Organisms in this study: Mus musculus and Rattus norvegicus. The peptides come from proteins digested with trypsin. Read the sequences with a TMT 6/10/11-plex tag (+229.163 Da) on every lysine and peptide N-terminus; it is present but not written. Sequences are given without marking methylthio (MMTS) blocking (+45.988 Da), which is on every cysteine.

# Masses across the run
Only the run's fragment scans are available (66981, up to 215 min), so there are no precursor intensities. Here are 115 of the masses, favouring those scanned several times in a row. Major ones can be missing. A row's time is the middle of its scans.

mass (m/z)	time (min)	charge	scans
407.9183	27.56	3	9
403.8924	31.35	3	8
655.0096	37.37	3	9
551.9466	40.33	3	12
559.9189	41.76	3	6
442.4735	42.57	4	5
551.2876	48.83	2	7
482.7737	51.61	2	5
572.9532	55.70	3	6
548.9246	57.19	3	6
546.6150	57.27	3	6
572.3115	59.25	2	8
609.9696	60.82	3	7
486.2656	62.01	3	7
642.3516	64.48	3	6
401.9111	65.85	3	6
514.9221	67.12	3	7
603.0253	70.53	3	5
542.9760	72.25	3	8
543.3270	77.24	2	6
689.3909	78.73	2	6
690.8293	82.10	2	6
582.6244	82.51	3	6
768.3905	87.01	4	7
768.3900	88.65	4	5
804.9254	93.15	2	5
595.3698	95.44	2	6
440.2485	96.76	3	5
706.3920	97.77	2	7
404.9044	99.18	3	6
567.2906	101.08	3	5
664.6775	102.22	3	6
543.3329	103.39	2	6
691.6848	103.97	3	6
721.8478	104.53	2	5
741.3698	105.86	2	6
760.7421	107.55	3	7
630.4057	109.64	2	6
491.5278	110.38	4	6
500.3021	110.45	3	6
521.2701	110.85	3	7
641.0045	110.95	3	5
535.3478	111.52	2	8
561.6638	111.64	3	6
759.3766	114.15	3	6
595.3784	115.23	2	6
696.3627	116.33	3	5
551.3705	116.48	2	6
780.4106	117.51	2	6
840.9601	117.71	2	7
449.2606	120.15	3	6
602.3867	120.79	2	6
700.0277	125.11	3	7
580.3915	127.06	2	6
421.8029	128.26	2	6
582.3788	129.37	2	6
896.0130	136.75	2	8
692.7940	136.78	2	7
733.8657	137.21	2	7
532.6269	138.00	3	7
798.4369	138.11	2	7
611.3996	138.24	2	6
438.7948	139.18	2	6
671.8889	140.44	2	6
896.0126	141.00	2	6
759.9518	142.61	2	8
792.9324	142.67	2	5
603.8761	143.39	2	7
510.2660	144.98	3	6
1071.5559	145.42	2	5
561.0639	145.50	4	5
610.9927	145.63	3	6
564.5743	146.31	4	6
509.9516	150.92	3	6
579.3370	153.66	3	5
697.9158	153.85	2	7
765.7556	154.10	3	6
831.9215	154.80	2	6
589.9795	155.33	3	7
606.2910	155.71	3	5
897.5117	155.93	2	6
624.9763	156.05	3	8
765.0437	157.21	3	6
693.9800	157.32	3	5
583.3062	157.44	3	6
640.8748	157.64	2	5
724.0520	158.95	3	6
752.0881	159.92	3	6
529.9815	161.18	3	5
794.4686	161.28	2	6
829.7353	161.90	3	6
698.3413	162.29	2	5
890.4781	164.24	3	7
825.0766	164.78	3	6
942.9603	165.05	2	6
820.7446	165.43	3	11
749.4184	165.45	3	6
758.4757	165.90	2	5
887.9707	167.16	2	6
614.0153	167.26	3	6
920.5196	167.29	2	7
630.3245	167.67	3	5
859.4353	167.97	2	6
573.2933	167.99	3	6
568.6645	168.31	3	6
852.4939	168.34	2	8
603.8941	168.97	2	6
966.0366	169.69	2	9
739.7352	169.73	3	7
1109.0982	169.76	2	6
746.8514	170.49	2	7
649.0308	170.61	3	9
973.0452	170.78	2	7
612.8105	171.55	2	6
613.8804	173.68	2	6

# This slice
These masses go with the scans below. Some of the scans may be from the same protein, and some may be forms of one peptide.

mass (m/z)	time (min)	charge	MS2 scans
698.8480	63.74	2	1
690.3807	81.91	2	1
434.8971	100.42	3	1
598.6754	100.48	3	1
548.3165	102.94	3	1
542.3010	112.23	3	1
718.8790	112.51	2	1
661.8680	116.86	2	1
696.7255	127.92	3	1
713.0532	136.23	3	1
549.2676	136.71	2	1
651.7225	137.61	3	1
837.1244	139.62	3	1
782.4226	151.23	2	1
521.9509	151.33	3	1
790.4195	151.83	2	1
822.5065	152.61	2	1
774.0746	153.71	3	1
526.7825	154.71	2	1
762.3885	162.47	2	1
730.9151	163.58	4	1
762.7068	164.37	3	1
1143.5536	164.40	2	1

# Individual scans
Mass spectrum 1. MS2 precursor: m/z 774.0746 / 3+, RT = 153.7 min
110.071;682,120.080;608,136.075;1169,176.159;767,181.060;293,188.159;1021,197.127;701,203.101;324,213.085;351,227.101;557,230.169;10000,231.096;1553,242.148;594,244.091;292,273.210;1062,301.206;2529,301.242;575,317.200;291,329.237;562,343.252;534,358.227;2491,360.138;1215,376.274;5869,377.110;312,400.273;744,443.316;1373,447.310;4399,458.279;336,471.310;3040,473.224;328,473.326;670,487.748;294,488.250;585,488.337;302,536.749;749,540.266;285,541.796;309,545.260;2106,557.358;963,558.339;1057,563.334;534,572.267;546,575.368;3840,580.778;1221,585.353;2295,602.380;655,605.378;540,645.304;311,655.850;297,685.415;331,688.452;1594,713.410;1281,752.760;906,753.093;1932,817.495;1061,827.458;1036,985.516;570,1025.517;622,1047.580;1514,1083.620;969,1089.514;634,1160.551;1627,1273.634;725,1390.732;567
Matches: {"AGLNQNM[Oxidation]DAITEELQAK": "99%"}
Protein: Microtubule-actin cross-linking factor 1 (Macf1, D3ZHV2, Rattus norvegicus)
Fragment assignments: y1 = 376.274; y2 = 447.310; y3 = 575.368; y4 = 688.452; y5 = 817.495; y7 = 1047.580; b1 = 301.206; b2 = 358.227; b3 = 471.310; b4 = 585.353; b5 = 713.410; b6 = 827.458; b8 = 1089.514; b9 = 1160.551; b10 = 1273.634; y3-H2O = 557.358; y3-NH3 = 558.339; b8-CH4SO = 1025.517; a1 = 273.210; a3 = 443.316; a5 = 685.415; TE-CO internal = 203.101; TE-H2O internal = 213.085; TE internal = 231.096; LQ internal = 242.148; TEE internal = 360.138; NM[Oxidation]D internal = 377.110; ITEE internal = 473.224; cleaved tag = 230.169

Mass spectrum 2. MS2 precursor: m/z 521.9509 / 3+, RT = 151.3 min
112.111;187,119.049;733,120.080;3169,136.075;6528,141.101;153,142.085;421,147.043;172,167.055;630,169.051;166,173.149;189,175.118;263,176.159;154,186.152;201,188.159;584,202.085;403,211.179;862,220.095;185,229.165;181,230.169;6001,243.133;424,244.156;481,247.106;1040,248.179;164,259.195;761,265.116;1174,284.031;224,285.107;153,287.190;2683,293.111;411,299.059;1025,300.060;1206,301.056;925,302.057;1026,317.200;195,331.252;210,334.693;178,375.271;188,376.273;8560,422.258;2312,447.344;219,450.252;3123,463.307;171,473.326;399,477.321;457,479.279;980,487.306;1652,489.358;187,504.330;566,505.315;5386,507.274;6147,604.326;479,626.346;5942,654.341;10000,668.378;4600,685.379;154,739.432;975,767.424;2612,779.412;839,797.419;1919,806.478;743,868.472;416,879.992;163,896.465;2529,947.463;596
Matches: {"GYGFIEYEK": "99%"}
Protein: Poly(U)-binding-splicing factor PUF60 (Puf60, Q9WV25, Rattus norvegicus)
Fragment assignments: y1 = 376.273; y2 = 505.315; y3 = 668.378; y3(2+) = 334.693; y4 = 797.419; b1 = 287.190; b2 = 450.252; b3 = 507.274; b4 = 654.341; b5 = 767.424; b6 = 896.465; y2-H2O = 487.306; y2-H2O(2+) = 244.156; y4-H2O = 779.412; a1 = 259.195; a2 = 422.258; a3 = 479.279; a4 = 626.346; a5 = 739.432; a6 = 868.472; IE internal = 243.133; EY-CO internal = 265.116; EY internal = 293.111; imm. F = 120.080; imm. Y = 136.075; cleaved tag = 230.169

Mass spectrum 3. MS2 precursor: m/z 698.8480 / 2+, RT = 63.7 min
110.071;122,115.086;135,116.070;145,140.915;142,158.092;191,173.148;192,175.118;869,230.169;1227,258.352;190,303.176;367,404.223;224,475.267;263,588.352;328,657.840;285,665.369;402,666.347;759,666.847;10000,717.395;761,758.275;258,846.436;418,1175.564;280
Matches: {"TGSLEEM[Oxidation]TQR": "99%"}
Protein: Microtubule-actin cross-linking factor 1 (Macf1, D3ZHV2, Rattus norvegicus)
Fragment assignments: y1 = 175.118; y2 = 303.176; y3 = 404.223; b3 = 475.267; b4 = 588.352; b5 = 717.395; b6 = 846.436; y1-NH3 = 158.092; parent-CH4SO(2+) = 666.847; cleaved tag = 230.169

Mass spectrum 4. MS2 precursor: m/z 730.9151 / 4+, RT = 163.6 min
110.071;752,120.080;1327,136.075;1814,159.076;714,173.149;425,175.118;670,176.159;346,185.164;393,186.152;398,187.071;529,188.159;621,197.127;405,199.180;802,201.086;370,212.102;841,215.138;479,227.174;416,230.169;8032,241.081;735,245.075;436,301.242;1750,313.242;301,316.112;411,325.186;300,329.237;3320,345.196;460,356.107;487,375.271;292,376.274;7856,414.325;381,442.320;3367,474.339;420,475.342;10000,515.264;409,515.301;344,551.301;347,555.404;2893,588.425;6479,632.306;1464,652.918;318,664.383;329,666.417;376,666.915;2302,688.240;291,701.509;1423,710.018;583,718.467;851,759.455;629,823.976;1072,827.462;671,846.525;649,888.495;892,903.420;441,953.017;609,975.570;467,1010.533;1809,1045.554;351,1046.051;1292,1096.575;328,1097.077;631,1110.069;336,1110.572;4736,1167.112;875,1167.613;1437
Matches: {"VIIYQEKQGEEEDAEIIVK": "99%"}
Protein: Poly(U)-binding-splicing factor PUF60 (Puf60, Q9WV25, Rattus norvegicus)
Fragment assignments: y1 = 376.274; y2 = 475.342; y3 = 588.425; y4 = 701.509; b1 = 329.237; b2 = 442.320; b3 = 555.404; b4 = 718.467; b5 = 846.525; b6 = 975.570; b7(2+) = 666.915; b9(2+) = 759.455; b10(2+) = 823.976; b11(2+) = 888.495; b12(2+) = 953.017; b13(2+) = 1010.533; b14(2+) = 1046.051; b15(2+) = 1110.572; b16(2+) = 1167.112; a1 = 301.242; a2 = 414.325; GE-CO internal = 159.076; GE internal = 187.071; II-CO internal = 199.180; AE internal = 201.086; II internal = 227.174; ED internal = 245.075; GEE internal = 316.112; imm. Y = 136.075; cleaved tag = 230.169; b16(2+) 13C = 1167.613

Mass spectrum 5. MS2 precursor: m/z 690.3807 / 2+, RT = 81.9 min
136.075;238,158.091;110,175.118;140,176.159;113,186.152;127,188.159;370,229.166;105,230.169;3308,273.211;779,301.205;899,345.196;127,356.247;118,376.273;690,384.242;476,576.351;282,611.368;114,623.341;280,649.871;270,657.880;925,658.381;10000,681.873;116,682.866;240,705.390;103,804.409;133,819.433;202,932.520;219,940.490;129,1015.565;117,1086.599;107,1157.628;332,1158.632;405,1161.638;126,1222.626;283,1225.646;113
Matches: {"AM[Oxidation]LNEAEK": "99%"}
Protein: Microtubule-actin cross-linking factor 1 (Macf1, D3ZHV2, Rattus norvegicus)
Fragment assignments: y1 = 376.273; y3 = 576.351; y4 = 705.390; y5 = 819.433; y6 = 932.520; b1 = 301.205; b5 = 804.409; b2-CH4SO = 384.242; b4-CH4SO = 611.368; b7-CH4SO = 940.490; a1 = 273.211; parent-CH4SO(2+) = 658.381; parent-NH3(2+) = 681.873; cleaved tag = 230.169

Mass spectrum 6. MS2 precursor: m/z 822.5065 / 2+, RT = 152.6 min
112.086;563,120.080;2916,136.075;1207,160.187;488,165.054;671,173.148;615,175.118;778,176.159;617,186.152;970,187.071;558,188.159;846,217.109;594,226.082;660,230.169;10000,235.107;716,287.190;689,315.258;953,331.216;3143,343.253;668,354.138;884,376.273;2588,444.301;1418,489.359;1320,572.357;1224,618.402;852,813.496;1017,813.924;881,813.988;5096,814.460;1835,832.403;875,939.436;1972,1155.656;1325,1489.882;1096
Matches: {"TLQNQLVELK": "99%"}
Protein: Microtubule-actin cross-linking factor 1 (Macf1, D3ZHV2, Rattus norvegicus)
Fragment assignments: y1 = 376.273; y2 = 489.359; y3 = 618.402; b1 = 331.216; b2 = 444.301; b3 = 572.357; b5 = 814.460; b8 = 1155.656; parent-H2O(2+) = 813.496; parent-NH3(2+) = 813.988; cleaved tag = 230.169

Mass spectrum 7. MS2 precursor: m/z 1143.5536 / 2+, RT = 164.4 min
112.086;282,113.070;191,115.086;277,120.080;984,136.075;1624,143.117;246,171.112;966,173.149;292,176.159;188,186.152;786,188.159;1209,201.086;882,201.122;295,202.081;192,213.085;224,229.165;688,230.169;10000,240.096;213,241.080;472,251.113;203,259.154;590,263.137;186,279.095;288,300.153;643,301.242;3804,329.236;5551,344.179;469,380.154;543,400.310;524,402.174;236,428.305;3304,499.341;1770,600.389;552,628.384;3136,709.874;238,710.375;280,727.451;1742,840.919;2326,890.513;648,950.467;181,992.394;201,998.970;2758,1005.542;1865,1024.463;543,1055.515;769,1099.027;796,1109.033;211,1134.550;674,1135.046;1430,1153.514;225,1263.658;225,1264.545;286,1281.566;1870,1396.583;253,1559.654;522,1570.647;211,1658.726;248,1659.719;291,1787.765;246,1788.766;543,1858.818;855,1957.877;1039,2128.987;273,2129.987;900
Matches: {"VVAEVYDQERFDNSDLSA": "99%"}
Protein: Poly(U)-binding-splicing factor PUF60 (Puf60, Q9WV25, Rattus norvegicus)
Fragment assignments: y9 = 1024.463; y10 = 1153.514; y11 = 1281.566; y12 = 1396.583; y13 = 1559.654; y14 = 1658.726; y15 = 1787.765; y16 = 1858.818; y17 = 1957.877; b1 = 329.236; b2 = 428.305; b3 = 499.341; b4 = 628.384; b5 = 727.451; b6 = 890.513; b7 = 1005.542; b10(2+) = 709.874; b12(2+) = 840.919; b15(2+) = 998.970; b16(2+) = 1055.515; b17(2+) = 1099.027; y11-NH3 = 1264.545; a1 = 301.242; a2 = 400.310; a4 = 600.389; parent-H2O(2+) = 1134.550; parent-NH3(2+) = 1135.046; VA-CO internal = 143.117; VA internal = 171.112; AE internal = 201.086; LS internal = 201.122; NS internal = 202.081; VY internal = 263.137; YD internal = 279.095; VAE internal = 300.153; imm. R-NH3 = 112.086; imm. F = 120.080; imm. Y = 136.075; cleaved tag = 230.169; b10(2+) 13C = 710.375; y14 13C = 1659.719

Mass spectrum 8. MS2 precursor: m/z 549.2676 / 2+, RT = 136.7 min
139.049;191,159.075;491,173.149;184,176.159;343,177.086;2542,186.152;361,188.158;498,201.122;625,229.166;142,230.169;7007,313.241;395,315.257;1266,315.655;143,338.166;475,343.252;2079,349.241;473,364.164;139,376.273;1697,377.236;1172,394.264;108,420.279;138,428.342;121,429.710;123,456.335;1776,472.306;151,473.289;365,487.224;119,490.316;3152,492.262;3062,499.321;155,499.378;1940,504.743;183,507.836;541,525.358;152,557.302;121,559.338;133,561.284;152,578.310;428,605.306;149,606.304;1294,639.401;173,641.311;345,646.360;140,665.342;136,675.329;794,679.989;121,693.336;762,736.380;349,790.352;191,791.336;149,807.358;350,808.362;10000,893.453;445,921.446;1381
Matches: {"FDNSDLSA": "99%"}
Protein: Poly(U)-binding-splicing factor PUF60 (Puf60, Q9WV25, Rattus norvegicus)
Fragment assignments: y2 = 177.086; b1 = 377.236; b2 = 492.262; b3 = 606.304; b4 = 693.336; b5 = 808.362; b6 = 921.446; y2-H2O = 159.075; b4-H2O = 675.329; b5-H2O = 790.352; b5-NH3 = 791.336; a1 = 349.241; a3 = 578.310; a4 = 665.342; a6 = 893.453; LS internal = 201.122; cleaved tag = 230.169

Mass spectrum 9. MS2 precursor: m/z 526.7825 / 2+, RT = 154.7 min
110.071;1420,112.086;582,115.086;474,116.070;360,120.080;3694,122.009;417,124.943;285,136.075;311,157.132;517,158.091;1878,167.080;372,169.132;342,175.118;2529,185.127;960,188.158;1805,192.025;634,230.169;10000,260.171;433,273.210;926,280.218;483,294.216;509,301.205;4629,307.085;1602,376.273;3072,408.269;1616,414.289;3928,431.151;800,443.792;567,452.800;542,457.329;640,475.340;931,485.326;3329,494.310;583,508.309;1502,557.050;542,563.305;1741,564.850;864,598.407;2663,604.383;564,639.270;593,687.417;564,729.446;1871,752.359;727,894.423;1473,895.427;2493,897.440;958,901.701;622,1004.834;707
Matches: {"ALAIMCR": "98%"}
Protein: Poly(U)-binding-splicing factor PUF60 (Puf60, Q9WV25, Rattus norvegicus)
Fragment assignments: y1 = 175.118; y5 = 639.270; y6 = 752.359; b1 = 301.205; b2 = 414.289; b3 = 485.326; b4 = 598.407; b5 = 729.446; y1-NH3 = 158.091; y2-NH3 = 307.085; a1 = 273.210; a3 = 457.329; imm. R-NH3 = 112.086; cleaved tag = 230.169

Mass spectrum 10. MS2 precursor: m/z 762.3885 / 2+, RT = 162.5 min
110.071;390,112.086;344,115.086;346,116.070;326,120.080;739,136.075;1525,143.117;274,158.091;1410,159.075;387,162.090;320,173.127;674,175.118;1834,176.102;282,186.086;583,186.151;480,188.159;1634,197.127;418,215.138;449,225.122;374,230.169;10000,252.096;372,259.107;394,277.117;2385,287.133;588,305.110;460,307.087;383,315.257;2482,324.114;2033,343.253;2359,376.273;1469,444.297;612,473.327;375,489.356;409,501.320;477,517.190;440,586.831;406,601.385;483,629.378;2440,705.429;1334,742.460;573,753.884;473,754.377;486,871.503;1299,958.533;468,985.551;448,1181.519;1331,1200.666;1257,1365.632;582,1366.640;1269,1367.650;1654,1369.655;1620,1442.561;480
Matches: {"ITGQLESLECR": "99%"}
Protein: Microtubule-actin cross-linking factor 1 (Macf1, D3ZHV2, Rattus norvegicus)
Fragment assignments: y1 = 175.118; y2 = 324.114; y10 = 1181.519; b1 = 343.253; b2 = 444.297; b3 = 501.320; b4 = 629.378; b5 = 742.460; b6 = 871.503; b7 = 958.533; b9 = 1200.666; y1-NH3 = 158.091; y2-NH3 = 307.087; a1 = 315.257; a3 = 473.327; a4 = 601.385; TGQ internal = 287.133; imm. R-NH3 = 112.086; cleaved tag = 230.169

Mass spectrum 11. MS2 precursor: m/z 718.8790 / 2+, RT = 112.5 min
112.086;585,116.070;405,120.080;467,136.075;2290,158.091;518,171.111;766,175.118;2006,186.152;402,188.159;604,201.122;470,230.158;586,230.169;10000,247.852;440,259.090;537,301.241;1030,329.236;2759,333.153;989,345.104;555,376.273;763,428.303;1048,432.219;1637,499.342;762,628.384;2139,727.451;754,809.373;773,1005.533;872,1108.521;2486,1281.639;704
Compared with scan 7, the neutral mass is about 849.35 Da lighter. Shared peaks include that scan's b1, b2, b3, b4, b5 and b7. Shifted by that mass: scan 7's y9 to 175.118 (y1 here), y11 to 432.219 (y3 here), y14 to 809.373 (y6 here), y17 to 1108.521 (y9 here).
Matches: {"VVAEVYDQER": "99%"}
Protein: Poly(U)-binding-splicing factor PUF60 (Puf60, Q9WV25, Rattus norvegicus)
Fragment assignments: y1 = 175.118; y3 = 432.219; y6 = 809.373; y9 = 1108.521; b1 = 329.236; b2 = 428.303; b3 = 499.342; b4 = 628.384; b5 = 727.451; b7 = 1005.533; y1-NH3 = 158.091; a1 = 301.241; VA internal = 171.111; imm. R-NH3 = 112.086; imm. Y = 136.075; cleaved tag = 230.169

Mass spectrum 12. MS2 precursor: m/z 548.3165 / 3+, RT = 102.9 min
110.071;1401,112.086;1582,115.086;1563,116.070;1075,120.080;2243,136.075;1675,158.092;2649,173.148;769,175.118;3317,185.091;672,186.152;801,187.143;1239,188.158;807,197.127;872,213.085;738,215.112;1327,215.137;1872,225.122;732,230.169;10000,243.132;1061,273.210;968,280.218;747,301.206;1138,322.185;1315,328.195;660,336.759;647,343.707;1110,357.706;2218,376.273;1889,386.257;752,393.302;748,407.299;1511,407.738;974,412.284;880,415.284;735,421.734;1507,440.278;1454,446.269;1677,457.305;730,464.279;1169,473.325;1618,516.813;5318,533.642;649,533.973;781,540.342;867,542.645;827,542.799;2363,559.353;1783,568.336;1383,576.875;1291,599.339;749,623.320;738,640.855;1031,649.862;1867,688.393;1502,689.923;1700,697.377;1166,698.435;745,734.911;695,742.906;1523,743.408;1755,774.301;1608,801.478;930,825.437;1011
Matches: {"ARQEQLELTLGR": "99%"}
Protein: Microtubule-actin cross-linking factor 1 (Macf1, D3ZHV2, Rattus norvegicus)
Fragment assignments: y1 = 175.118; y4 = 446.269; y5 = 559.353; y6 = 688.393; y7 = 801.478; b1 = 301.206; b2 = 457.305; b4(2+) = 357.706; b5(2+) = 421.734; b7(2+) = 542.799; b8(2+) = 599.339; b9(2+) = 649.862; b11(2+) = 734.911; y1-NH3 = 158.092; y2-NH3 = 215.112; y3-NH3 = 328.195; b2-NH3 = 440.278; b3-NH3 = 568.336; b4-NH3 = 697.377; b5-NH3 = 825.437; b9-H2O(2+) = 640.855; a1 = 273.210; parent-NH3(3+) = 542.645; imm. R-NH3 = 112.086; cleaved tag = 230.169

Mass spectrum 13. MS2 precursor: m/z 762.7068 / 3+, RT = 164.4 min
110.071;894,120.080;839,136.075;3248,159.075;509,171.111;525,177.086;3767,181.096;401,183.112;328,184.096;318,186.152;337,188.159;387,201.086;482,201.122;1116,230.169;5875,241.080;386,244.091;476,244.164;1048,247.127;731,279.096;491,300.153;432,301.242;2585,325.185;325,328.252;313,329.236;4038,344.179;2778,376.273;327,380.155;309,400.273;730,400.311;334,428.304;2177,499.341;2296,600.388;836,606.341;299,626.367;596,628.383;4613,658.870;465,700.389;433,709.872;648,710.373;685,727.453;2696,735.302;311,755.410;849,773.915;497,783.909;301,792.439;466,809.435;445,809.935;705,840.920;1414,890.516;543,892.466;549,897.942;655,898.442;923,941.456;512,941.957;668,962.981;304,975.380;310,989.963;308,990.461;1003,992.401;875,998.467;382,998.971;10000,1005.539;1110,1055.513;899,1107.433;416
Same neutral mass as scan 7, in a different charge state and at about the same time. The peaks in common include that scan's b4, b5, b6, b7, b10(2+), b12(2+), b15(2+) and b16(2+).
Matches: {"VVAEVYDQERFDNSDLSA": "99%"}
Protein: Poly(U)-binding-splicing factor PUF60 (Puf60, Q9WV25, Rattus norvegicus)
Fragment assignments: y2 = 177.086; b1 = 329.236; b2 = 428.304; b3 = 499.341; b4 = 628.383; b5 = 727.453; b6 = 890.516; b7 = 1005.539; b10(2+) = 709.872; b12(2+) = 840.920; b13(2+) = 897.942; b14(2+) = 941.456; b15(2+) = 998.971; b16(2+) = 1055.513; y2-H2O = 159.075; b15-H2O(2+) = 989.963; b15-NH3(2+) = 990.461; a1 = 301.242; a2 = 400.311; a4 = 600.388; VA internal = 171.111; LS-H2O internal = 183.112; AE internal = 201.086; LS internal = 201.122; DQ internal = 244.091; YD internal = 279.096; VAE internal = 300.153; imm. F = 120.080; imm. Y = 136.075; cleaved tag = 230.169; b10(2+) 13C = 710.373; b13(2+) 13C = 898.442; b14(2+) 13C = 941.957

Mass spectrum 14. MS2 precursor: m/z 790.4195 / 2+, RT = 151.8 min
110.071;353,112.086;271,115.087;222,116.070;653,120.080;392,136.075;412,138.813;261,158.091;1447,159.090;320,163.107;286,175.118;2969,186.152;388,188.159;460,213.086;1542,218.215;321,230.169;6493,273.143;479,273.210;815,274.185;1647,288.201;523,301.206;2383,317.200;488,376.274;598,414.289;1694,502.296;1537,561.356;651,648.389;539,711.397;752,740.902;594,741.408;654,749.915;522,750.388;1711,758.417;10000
Matches: {"ALFSM[Oxidation]APDVEVR": "99%"}
Protein: GTP-binding protein 8 (Gtpbp8, Q5BK22, Rattus norvegicus)
Fragment assignments: y1 = 175.118; y2 = 274.185; y4 = 502.296; b1 = 301.206; b2 = 414.289; b3 = 561.356; b4 = 648.389; y1-NH3 = 158.091; a1 = 273.210; parent-CH4SO(2+) = 758.417; imm. R-NH3 = 112.086; imm. F = 120.080; cleaved tag = 230.169

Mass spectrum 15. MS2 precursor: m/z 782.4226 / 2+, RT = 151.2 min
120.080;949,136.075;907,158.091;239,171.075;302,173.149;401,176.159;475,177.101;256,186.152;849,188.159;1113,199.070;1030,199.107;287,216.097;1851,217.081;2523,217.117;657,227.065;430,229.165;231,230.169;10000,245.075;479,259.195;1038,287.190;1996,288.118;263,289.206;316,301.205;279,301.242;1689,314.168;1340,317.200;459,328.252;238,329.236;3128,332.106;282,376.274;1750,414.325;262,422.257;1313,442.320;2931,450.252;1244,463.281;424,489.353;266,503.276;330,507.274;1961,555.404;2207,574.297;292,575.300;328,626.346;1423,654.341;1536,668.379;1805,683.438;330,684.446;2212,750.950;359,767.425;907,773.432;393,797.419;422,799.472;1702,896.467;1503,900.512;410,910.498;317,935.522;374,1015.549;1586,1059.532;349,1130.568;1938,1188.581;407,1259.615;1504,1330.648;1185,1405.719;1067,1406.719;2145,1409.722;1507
Same neutral mass as scan 2, at another charge and at about the same time. Recurring here: scan 2's b2, b3, b4, b5, b6, y1, y3 and y4.
Matches: {"GYGFIEYEK": "99%"}
Protein: Poly(U)-binding-splicing factor PUF60 (Puf60, Q9WV25, Rattus norvegicus)
Fragment assignments: y1 = 376.274; y3 = 668.379; y4 = 797.419; y5 = 910.498; b1 = 287.190; b2 = 450.252; b3 = 507.274; b4 = 654.341; b5 = 767.425; b6 = 896.467; b7 = 1059.532; b8 = 1188.581; a1 = 259.195; a2 = 422.257; a4 = 626.346; imm. F = 120.080; imm. Y = 136.075; cleaved tag = 230.169

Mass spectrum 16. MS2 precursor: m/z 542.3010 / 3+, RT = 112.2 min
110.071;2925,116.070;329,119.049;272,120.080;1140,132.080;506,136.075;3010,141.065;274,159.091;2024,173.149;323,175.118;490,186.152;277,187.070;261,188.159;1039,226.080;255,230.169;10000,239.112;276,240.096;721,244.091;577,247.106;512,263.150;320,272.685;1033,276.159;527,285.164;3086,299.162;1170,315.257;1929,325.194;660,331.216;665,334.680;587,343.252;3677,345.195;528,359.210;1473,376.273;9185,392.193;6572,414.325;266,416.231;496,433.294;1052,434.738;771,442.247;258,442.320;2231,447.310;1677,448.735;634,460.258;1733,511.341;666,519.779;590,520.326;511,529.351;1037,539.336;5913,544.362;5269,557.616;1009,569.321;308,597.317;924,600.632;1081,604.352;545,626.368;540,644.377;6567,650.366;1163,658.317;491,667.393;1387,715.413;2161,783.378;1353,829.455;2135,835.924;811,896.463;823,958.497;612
Matches: {"LVSDANEQYK": "99%"}
Protein: Microtubule-actin cross-linking factor 1 (Macf1, D3ZHV2, Rattus norvegicus)
Fragment assignments: y1 = 376.273; y2 = 539.336; y3 = 667.393; b1 = 343.252; b2 = 442.320; b3 = 529.351; b4 = 644.377; b5 = 715.413; b6 = 829.455; b7 = 958.497; y3-NH3 = 650.366; b3-H2O = 511.341; b4-H2O = 626.368; a1 = 315.257; a2 = 414.325; DA internal = 187.070; NE-H2O internal = 226.080; NE internal = 244.091; imm. Y = 136.075; cleaved tag = 230.169

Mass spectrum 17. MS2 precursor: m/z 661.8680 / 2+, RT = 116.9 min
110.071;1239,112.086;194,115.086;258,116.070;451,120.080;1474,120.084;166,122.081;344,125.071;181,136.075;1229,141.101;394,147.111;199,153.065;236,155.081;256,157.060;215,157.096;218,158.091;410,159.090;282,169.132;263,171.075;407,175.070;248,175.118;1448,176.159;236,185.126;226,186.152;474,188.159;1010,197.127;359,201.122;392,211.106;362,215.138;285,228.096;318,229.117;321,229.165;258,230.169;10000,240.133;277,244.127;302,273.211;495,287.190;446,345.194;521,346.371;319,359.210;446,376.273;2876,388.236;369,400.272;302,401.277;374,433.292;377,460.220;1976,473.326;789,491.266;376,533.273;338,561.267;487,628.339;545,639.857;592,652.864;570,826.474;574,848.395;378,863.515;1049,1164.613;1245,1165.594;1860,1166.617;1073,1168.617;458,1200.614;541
Matches: {"DDTTWVK": "90%"}
Protein: Microtubule-actin cross-linking factor 1 (Macf1, D3ZHV2, Rattus norvegicus)
Fragment assignments: y1 = 376.273; y5 = 863.515; b1 = 345.194; b2 = 460.220; b3 = 561.267; b5 = 848.395; a3 = 533.273; parent-H2O(2+) = 652.864; imm. W = 159.090; cleaved tag = 230.169

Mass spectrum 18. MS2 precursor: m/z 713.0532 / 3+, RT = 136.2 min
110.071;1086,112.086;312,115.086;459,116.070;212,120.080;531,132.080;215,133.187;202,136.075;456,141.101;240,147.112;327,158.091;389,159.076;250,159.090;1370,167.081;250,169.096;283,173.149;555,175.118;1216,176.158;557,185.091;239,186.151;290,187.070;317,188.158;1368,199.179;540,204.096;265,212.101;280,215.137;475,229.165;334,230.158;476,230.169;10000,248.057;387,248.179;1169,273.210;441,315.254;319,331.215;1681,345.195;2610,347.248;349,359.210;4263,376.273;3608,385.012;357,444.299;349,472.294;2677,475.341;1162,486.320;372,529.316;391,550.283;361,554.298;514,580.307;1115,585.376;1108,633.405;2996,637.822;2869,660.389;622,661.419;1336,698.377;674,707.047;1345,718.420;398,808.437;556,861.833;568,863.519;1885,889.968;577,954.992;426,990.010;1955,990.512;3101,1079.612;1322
Matches: {"ELIESSRDDTTWVK": "99%"}
Protein: Microtubule-actin cross-linking factor 1 (Macf1, D3ZHV2, Rattus norvegicus)
Fragment assignments: y1 = 376.273; y2 = 475.341; y3 = 661.419; y3(2+) = 331.215; y5 = 863.519; y13(2+) = 889.968; b1 = 359.210; b2 = 472.294; b3 = 585.376; b8(2+) = 580.307; b9(2+) = 637.822; a2 = 444.299; parent-H2O(3+) = 707.047; imm. R-NH3 = 112.086; imm. W = 159.090; cleaved tag = 230.169

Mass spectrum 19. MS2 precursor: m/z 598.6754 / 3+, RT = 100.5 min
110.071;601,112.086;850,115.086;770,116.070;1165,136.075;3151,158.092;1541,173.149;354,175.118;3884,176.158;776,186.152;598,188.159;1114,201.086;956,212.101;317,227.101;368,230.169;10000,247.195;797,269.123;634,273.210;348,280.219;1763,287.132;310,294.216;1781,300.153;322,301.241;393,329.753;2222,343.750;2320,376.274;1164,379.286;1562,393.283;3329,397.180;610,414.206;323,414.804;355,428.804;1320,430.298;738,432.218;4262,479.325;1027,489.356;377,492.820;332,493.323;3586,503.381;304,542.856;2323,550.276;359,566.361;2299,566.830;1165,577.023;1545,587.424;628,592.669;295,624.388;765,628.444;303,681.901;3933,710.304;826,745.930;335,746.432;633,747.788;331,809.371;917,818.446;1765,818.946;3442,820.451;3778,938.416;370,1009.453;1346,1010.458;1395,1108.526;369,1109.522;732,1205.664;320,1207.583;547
Relative to scan 11, this peptide measures about 357.26 Da heavier. Recurring here: that scan's y1, y3, y6 and y9.
Matches: {"KVVAEVYDQER": "99%"}
Protein: Poly(U)-binding-splicing factor PUF60 (Puf60, Q9WV25, Rattus norvegicus)
Fragment assignments: y1 = 175.118; y3 = 432.218; y5 = 710.304; y6 = 809.371; y7 = 938.416; y8 = 1009.453; y9 = 1108.526; y10 = 1207.583; b1 = 587.424; b1(2+) = 294.216; b2(2+) = 343.750; b3(2+) = 393.283; b4(2+) = 428.804; b5(2+) = 493.323; b6(2+) = 542.856; b7(2+) = 624.388; b8(2+) = 681.901; b9(2+) = 745.930; y1-NH3 = 158.092; y2-NH3 = 287.132; y3-H2O = 414.206; parent-H2O(3+) = 592.669; AE internal = 201.086; VAE internal = 300.153; imm. R-NH3 = 112.086; imm. Y = 136.075; cleaved tag = 230.169; y8 13C = 1010.458

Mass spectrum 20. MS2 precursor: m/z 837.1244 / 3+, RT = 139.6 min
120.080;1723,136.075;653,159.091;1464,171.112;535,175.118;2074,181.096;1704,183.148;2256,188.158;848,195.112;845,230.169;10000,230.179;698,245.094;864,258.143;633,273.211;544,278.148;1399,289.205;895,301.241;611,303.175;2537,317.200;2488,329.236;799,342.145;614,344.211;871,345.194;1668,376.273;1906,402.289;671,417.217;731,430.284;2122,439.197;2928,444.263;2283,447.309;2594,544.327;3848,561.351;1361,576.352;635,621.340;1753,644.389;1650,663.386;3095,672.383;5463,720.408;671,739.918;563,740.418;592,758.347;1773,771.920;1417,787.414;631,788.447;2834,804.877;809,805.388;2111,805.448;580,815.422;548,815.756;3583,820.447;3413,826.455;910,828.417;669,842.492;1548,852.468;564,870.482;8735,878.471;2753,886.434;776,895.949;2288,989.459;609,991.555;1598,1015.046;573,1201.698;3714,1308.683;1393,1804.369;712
Matches: {"SLNQPTPPPM[Oxidation]PILSQSEAK": "99%"}
Protein: Microtubule-actin cross-linking factor 1 (Macf1, D3ZHV2, Rattus norvegicus)
Fragment assignments: y1 = 376.273; y2 = 447.309; y3 = 576.352; y4 = 663.386; y6 = 878.471; y7 = 991.555; y9 = 1201.698; y12(2+) = 771.920; y13(2+) = 820.447; b1 = 317.200; b2 = 430.284; b3 = 544.327; b4 = 672.383; b6 = 870.482; b10 = 1308.683; y12-CH4SO(2+) = 739.918; y13-CH4SO(2+) = 788.447; b6-H2O = 852.468; a1 = 289.205; a2 = 402.289; a4 = 644.389; a6 = 842.492; PP internal = 195.112; PM[Oxidation] internal = 245.094; PPM[Oxidation] internal = 342.145; PPPM[Oxidation] internal = 439.197; cleaved tag = 230.169; y12-CH4SO(2+) 13C = 740.418

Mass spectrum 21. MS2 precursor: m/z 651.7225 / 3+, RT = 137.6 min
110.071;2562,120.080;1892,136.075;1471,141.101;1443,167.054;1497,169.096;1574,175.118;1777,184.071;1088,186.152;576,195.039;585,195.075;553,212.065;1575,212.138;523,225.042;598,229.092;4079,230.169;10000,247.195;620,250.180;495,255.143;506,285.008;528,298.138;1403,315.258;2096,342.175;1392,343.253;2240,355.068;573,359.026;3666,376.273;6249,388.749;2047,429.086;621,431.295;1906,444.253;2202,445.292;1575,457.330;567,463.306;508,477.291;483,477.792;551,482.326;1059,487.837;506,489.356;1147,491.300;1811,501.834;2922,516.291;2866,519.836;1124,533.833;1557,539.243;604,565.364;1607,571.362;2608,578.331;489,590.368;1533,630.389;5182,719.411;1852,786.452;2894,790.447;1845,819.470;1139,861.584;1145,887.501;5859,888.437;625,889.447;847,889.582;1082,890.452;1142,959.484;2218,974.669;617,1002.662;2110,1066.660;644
Matches: {"LRM[Oxidation]PPLIPAEVDK": "99%"}
Protein: Microtubule-actin cross-linking factor 1 (Macf1, D3ZHV2, Rattus norvegicus)
Fragment assignments: y1 = 376.273; y2 = 491.300; y3 = 590.368; y4 = 719.411; y5 = 790.447; y6 = 887.501; y6(2+) = 444.253; b1 = 343.253; b2(2+) = 250.180; b6(2+) = 477.291; b7 = 1066.660; b7(2+) = 533.833; b2-NH3 = 482.326; b6-CH4SO = 889.582; b7-CH4SO = 1002.662; a1 = 315.258; parent-CH4SO(3+) = 630.389; PAE internal = 298.138; cleaved tag = 230.169; b6(2+) 13C = 477.792

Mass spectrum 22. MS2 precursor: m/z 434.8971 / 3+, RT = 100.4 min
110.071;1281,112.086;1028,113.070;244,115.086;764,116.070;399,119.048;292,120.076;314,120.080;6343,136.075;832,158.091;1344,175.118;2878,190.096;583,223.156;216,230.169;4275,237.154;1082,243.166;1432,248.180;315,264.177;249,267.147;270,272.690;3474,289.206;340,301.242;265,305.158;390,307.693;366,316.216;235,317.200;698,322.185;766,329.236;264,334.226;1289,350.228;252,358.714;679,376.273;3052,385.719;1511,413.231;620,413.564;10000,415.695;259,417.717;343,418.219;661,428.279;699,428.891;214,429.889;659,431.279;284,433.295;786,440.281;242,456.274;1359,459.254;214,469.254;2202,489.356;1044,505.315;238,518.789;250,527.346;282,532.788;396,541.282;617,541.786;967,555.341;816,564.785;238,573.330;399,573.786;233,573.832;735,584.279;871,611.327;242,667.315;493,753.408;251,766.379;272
Matches: {"SRVM[Oxidation]DFFR": "99%"}
Protein: Microtubule-actin cross-linking factor 1 (Macf1, D3ZHV2, Rattus norvegicus) (or a close relative)
Fragment assignments: y1 = 175.118; y2 = 322.185; y3 = 469.254; y4 = 584.279; y6(2+) = 415.695; b1 = 317.200; b2(2+) = 237.154; b5(2+) = 417.717; b7(2+) = 564.785; y1-NH3 = 158.091; y2-NH3 = 305.158; y5-CH4SO = 667.315; y6-CH4SO = 766.379; b2-NH3 = 456.274; b3-NH3 = 555.341; a1 = 289.206; parent-CH4SO(3+) = 413.564; parent-H2O(3+) = 428.891; imm. R-NH3 = 112.086; imm. F = 120.080; cleaved tag = 230.169

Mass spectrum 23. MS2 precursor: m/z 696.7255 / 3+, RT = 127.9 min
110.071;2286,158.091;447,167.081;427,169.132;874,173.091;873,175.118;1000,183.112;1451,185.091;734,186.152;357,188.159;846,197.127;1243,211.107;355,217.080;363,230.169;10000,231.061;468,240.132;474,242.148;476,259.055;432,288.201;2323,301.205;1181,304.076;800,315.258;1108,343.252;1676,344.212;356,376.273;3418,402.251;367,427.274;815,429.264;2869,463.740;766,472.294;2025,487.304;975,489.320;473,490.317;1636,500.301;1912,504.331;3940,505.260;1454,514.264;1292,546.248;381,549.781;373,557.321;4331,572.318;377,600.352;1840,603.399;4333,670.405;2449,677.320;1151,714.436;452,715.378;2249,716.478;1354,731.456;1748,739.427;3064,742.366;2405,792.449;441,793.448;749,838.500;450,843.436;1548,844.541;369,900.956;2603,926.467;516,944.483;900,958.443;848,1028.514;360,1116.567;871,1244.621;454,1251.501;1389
Matches: {"LEQDQTTAQLQVQK": "99%"}
Protein: Microtubule-actin cross-linking factor 1 (Macf1, D3ZHV2, Rattus norvegicus)
Fragment assignments: y1 = 376.273; y2 = 504.331; y3 = 603.399; y4 = 731.456; y5 = 844.541; b1 = 343.252; b2 = 472.294; b3 = 600.352; b4 = 715.378; b5 = 843.436; b6 = 944.483; b8 = 1116.567; b9 = 1244.621; y2-NH3 = 487.304; y4-NH3 = 714.436; b6-H2O = 926.467; a1 = 315.258; cleaved tag = 230.169

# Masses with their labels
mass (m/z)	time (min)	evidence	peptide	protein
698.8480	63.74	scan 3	TGSLEEM[Oxidation]TQR	Macf1
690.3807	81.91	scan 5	AM[Oxidation]LNEAEK	Macf1
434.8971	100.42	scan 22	SRVM[Oxidation]DFFR	Macf1 (or a close relative)
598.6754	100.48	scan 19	KVVAEVYDQER	Puf60
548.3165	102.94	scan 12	ARQEQLELTLGR	Macf1
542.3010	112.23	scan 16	LVSDANEQYK	Macf1
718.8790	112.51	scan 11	VVAEVYDQER	Puf60
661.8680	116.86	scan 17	DDTTWVK	Macf1
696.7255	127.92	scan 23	LEQDQTTAQLQVQK	Macf1
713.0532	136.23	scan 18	ELIESSRDDTTWVK	Macf1
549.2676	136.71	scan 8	FDNSDLSA	Puf60
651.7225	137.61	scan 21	LRM[Oxidation]PPLIPAEVDK	Macf1
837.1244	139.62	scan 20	SLNQPTPPPM[Oxidation]PILSQSEAK	Macf1
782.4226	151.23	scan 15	GYGFIEYEK	Puf60
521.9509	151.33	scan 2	GYGFIEYEK	Puf60
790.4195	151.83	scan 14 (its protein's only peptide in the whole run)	ALFSM[Oxidation]APDVEVR	Gtpbp8 (rests on one peptide)
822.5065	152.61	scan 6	TLQNQLVELK	Macf1
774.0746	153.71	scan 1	AGLNQNM[Oxidation]DAITEELQAK	Macf1
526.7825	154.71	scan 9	ALAIMCR	Puf60
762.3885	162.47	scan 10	ITGQLESLECR	Macf1
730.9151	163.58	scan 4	VIIYQEKQGEEEDAEIIVK	Puf60
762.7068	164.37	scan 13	VVAEVYDQERFDNSDLSA	Puf60
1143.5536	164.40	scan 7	VVAEVYDQERFDNSDLSA	Puf60

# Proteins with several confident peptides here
- Scans 1, 3, 5, 6, 10, 12, 16, 17, 18, 20, 21, 22 and 23: 13 peptides of Microtubule-actin cross-linking factor 1 (Macf1, D3ZHV2, Rattus norvegicus). These scans cover residues 2810-2819, 2885-2892, 2923-2949, 3156-3167, 3356-3366, 3686-3695, 3744-3757, 3956-3968, 4769-4782, 5009-5027 and 5086-5093 of its 5430 residues. 1 of the peptides could also come from a close relative.
- Scans 2, 4, 7, 8, 9, 11, 13, 15 and 19: 7 peptides of Poly(U)-binding-splicing factor PUF60 (Puf60, Q9WV25, Rattus norvegicus). These scans cover residues 129-135, 273-281, 501-519 and 546-564 of its 564 residues.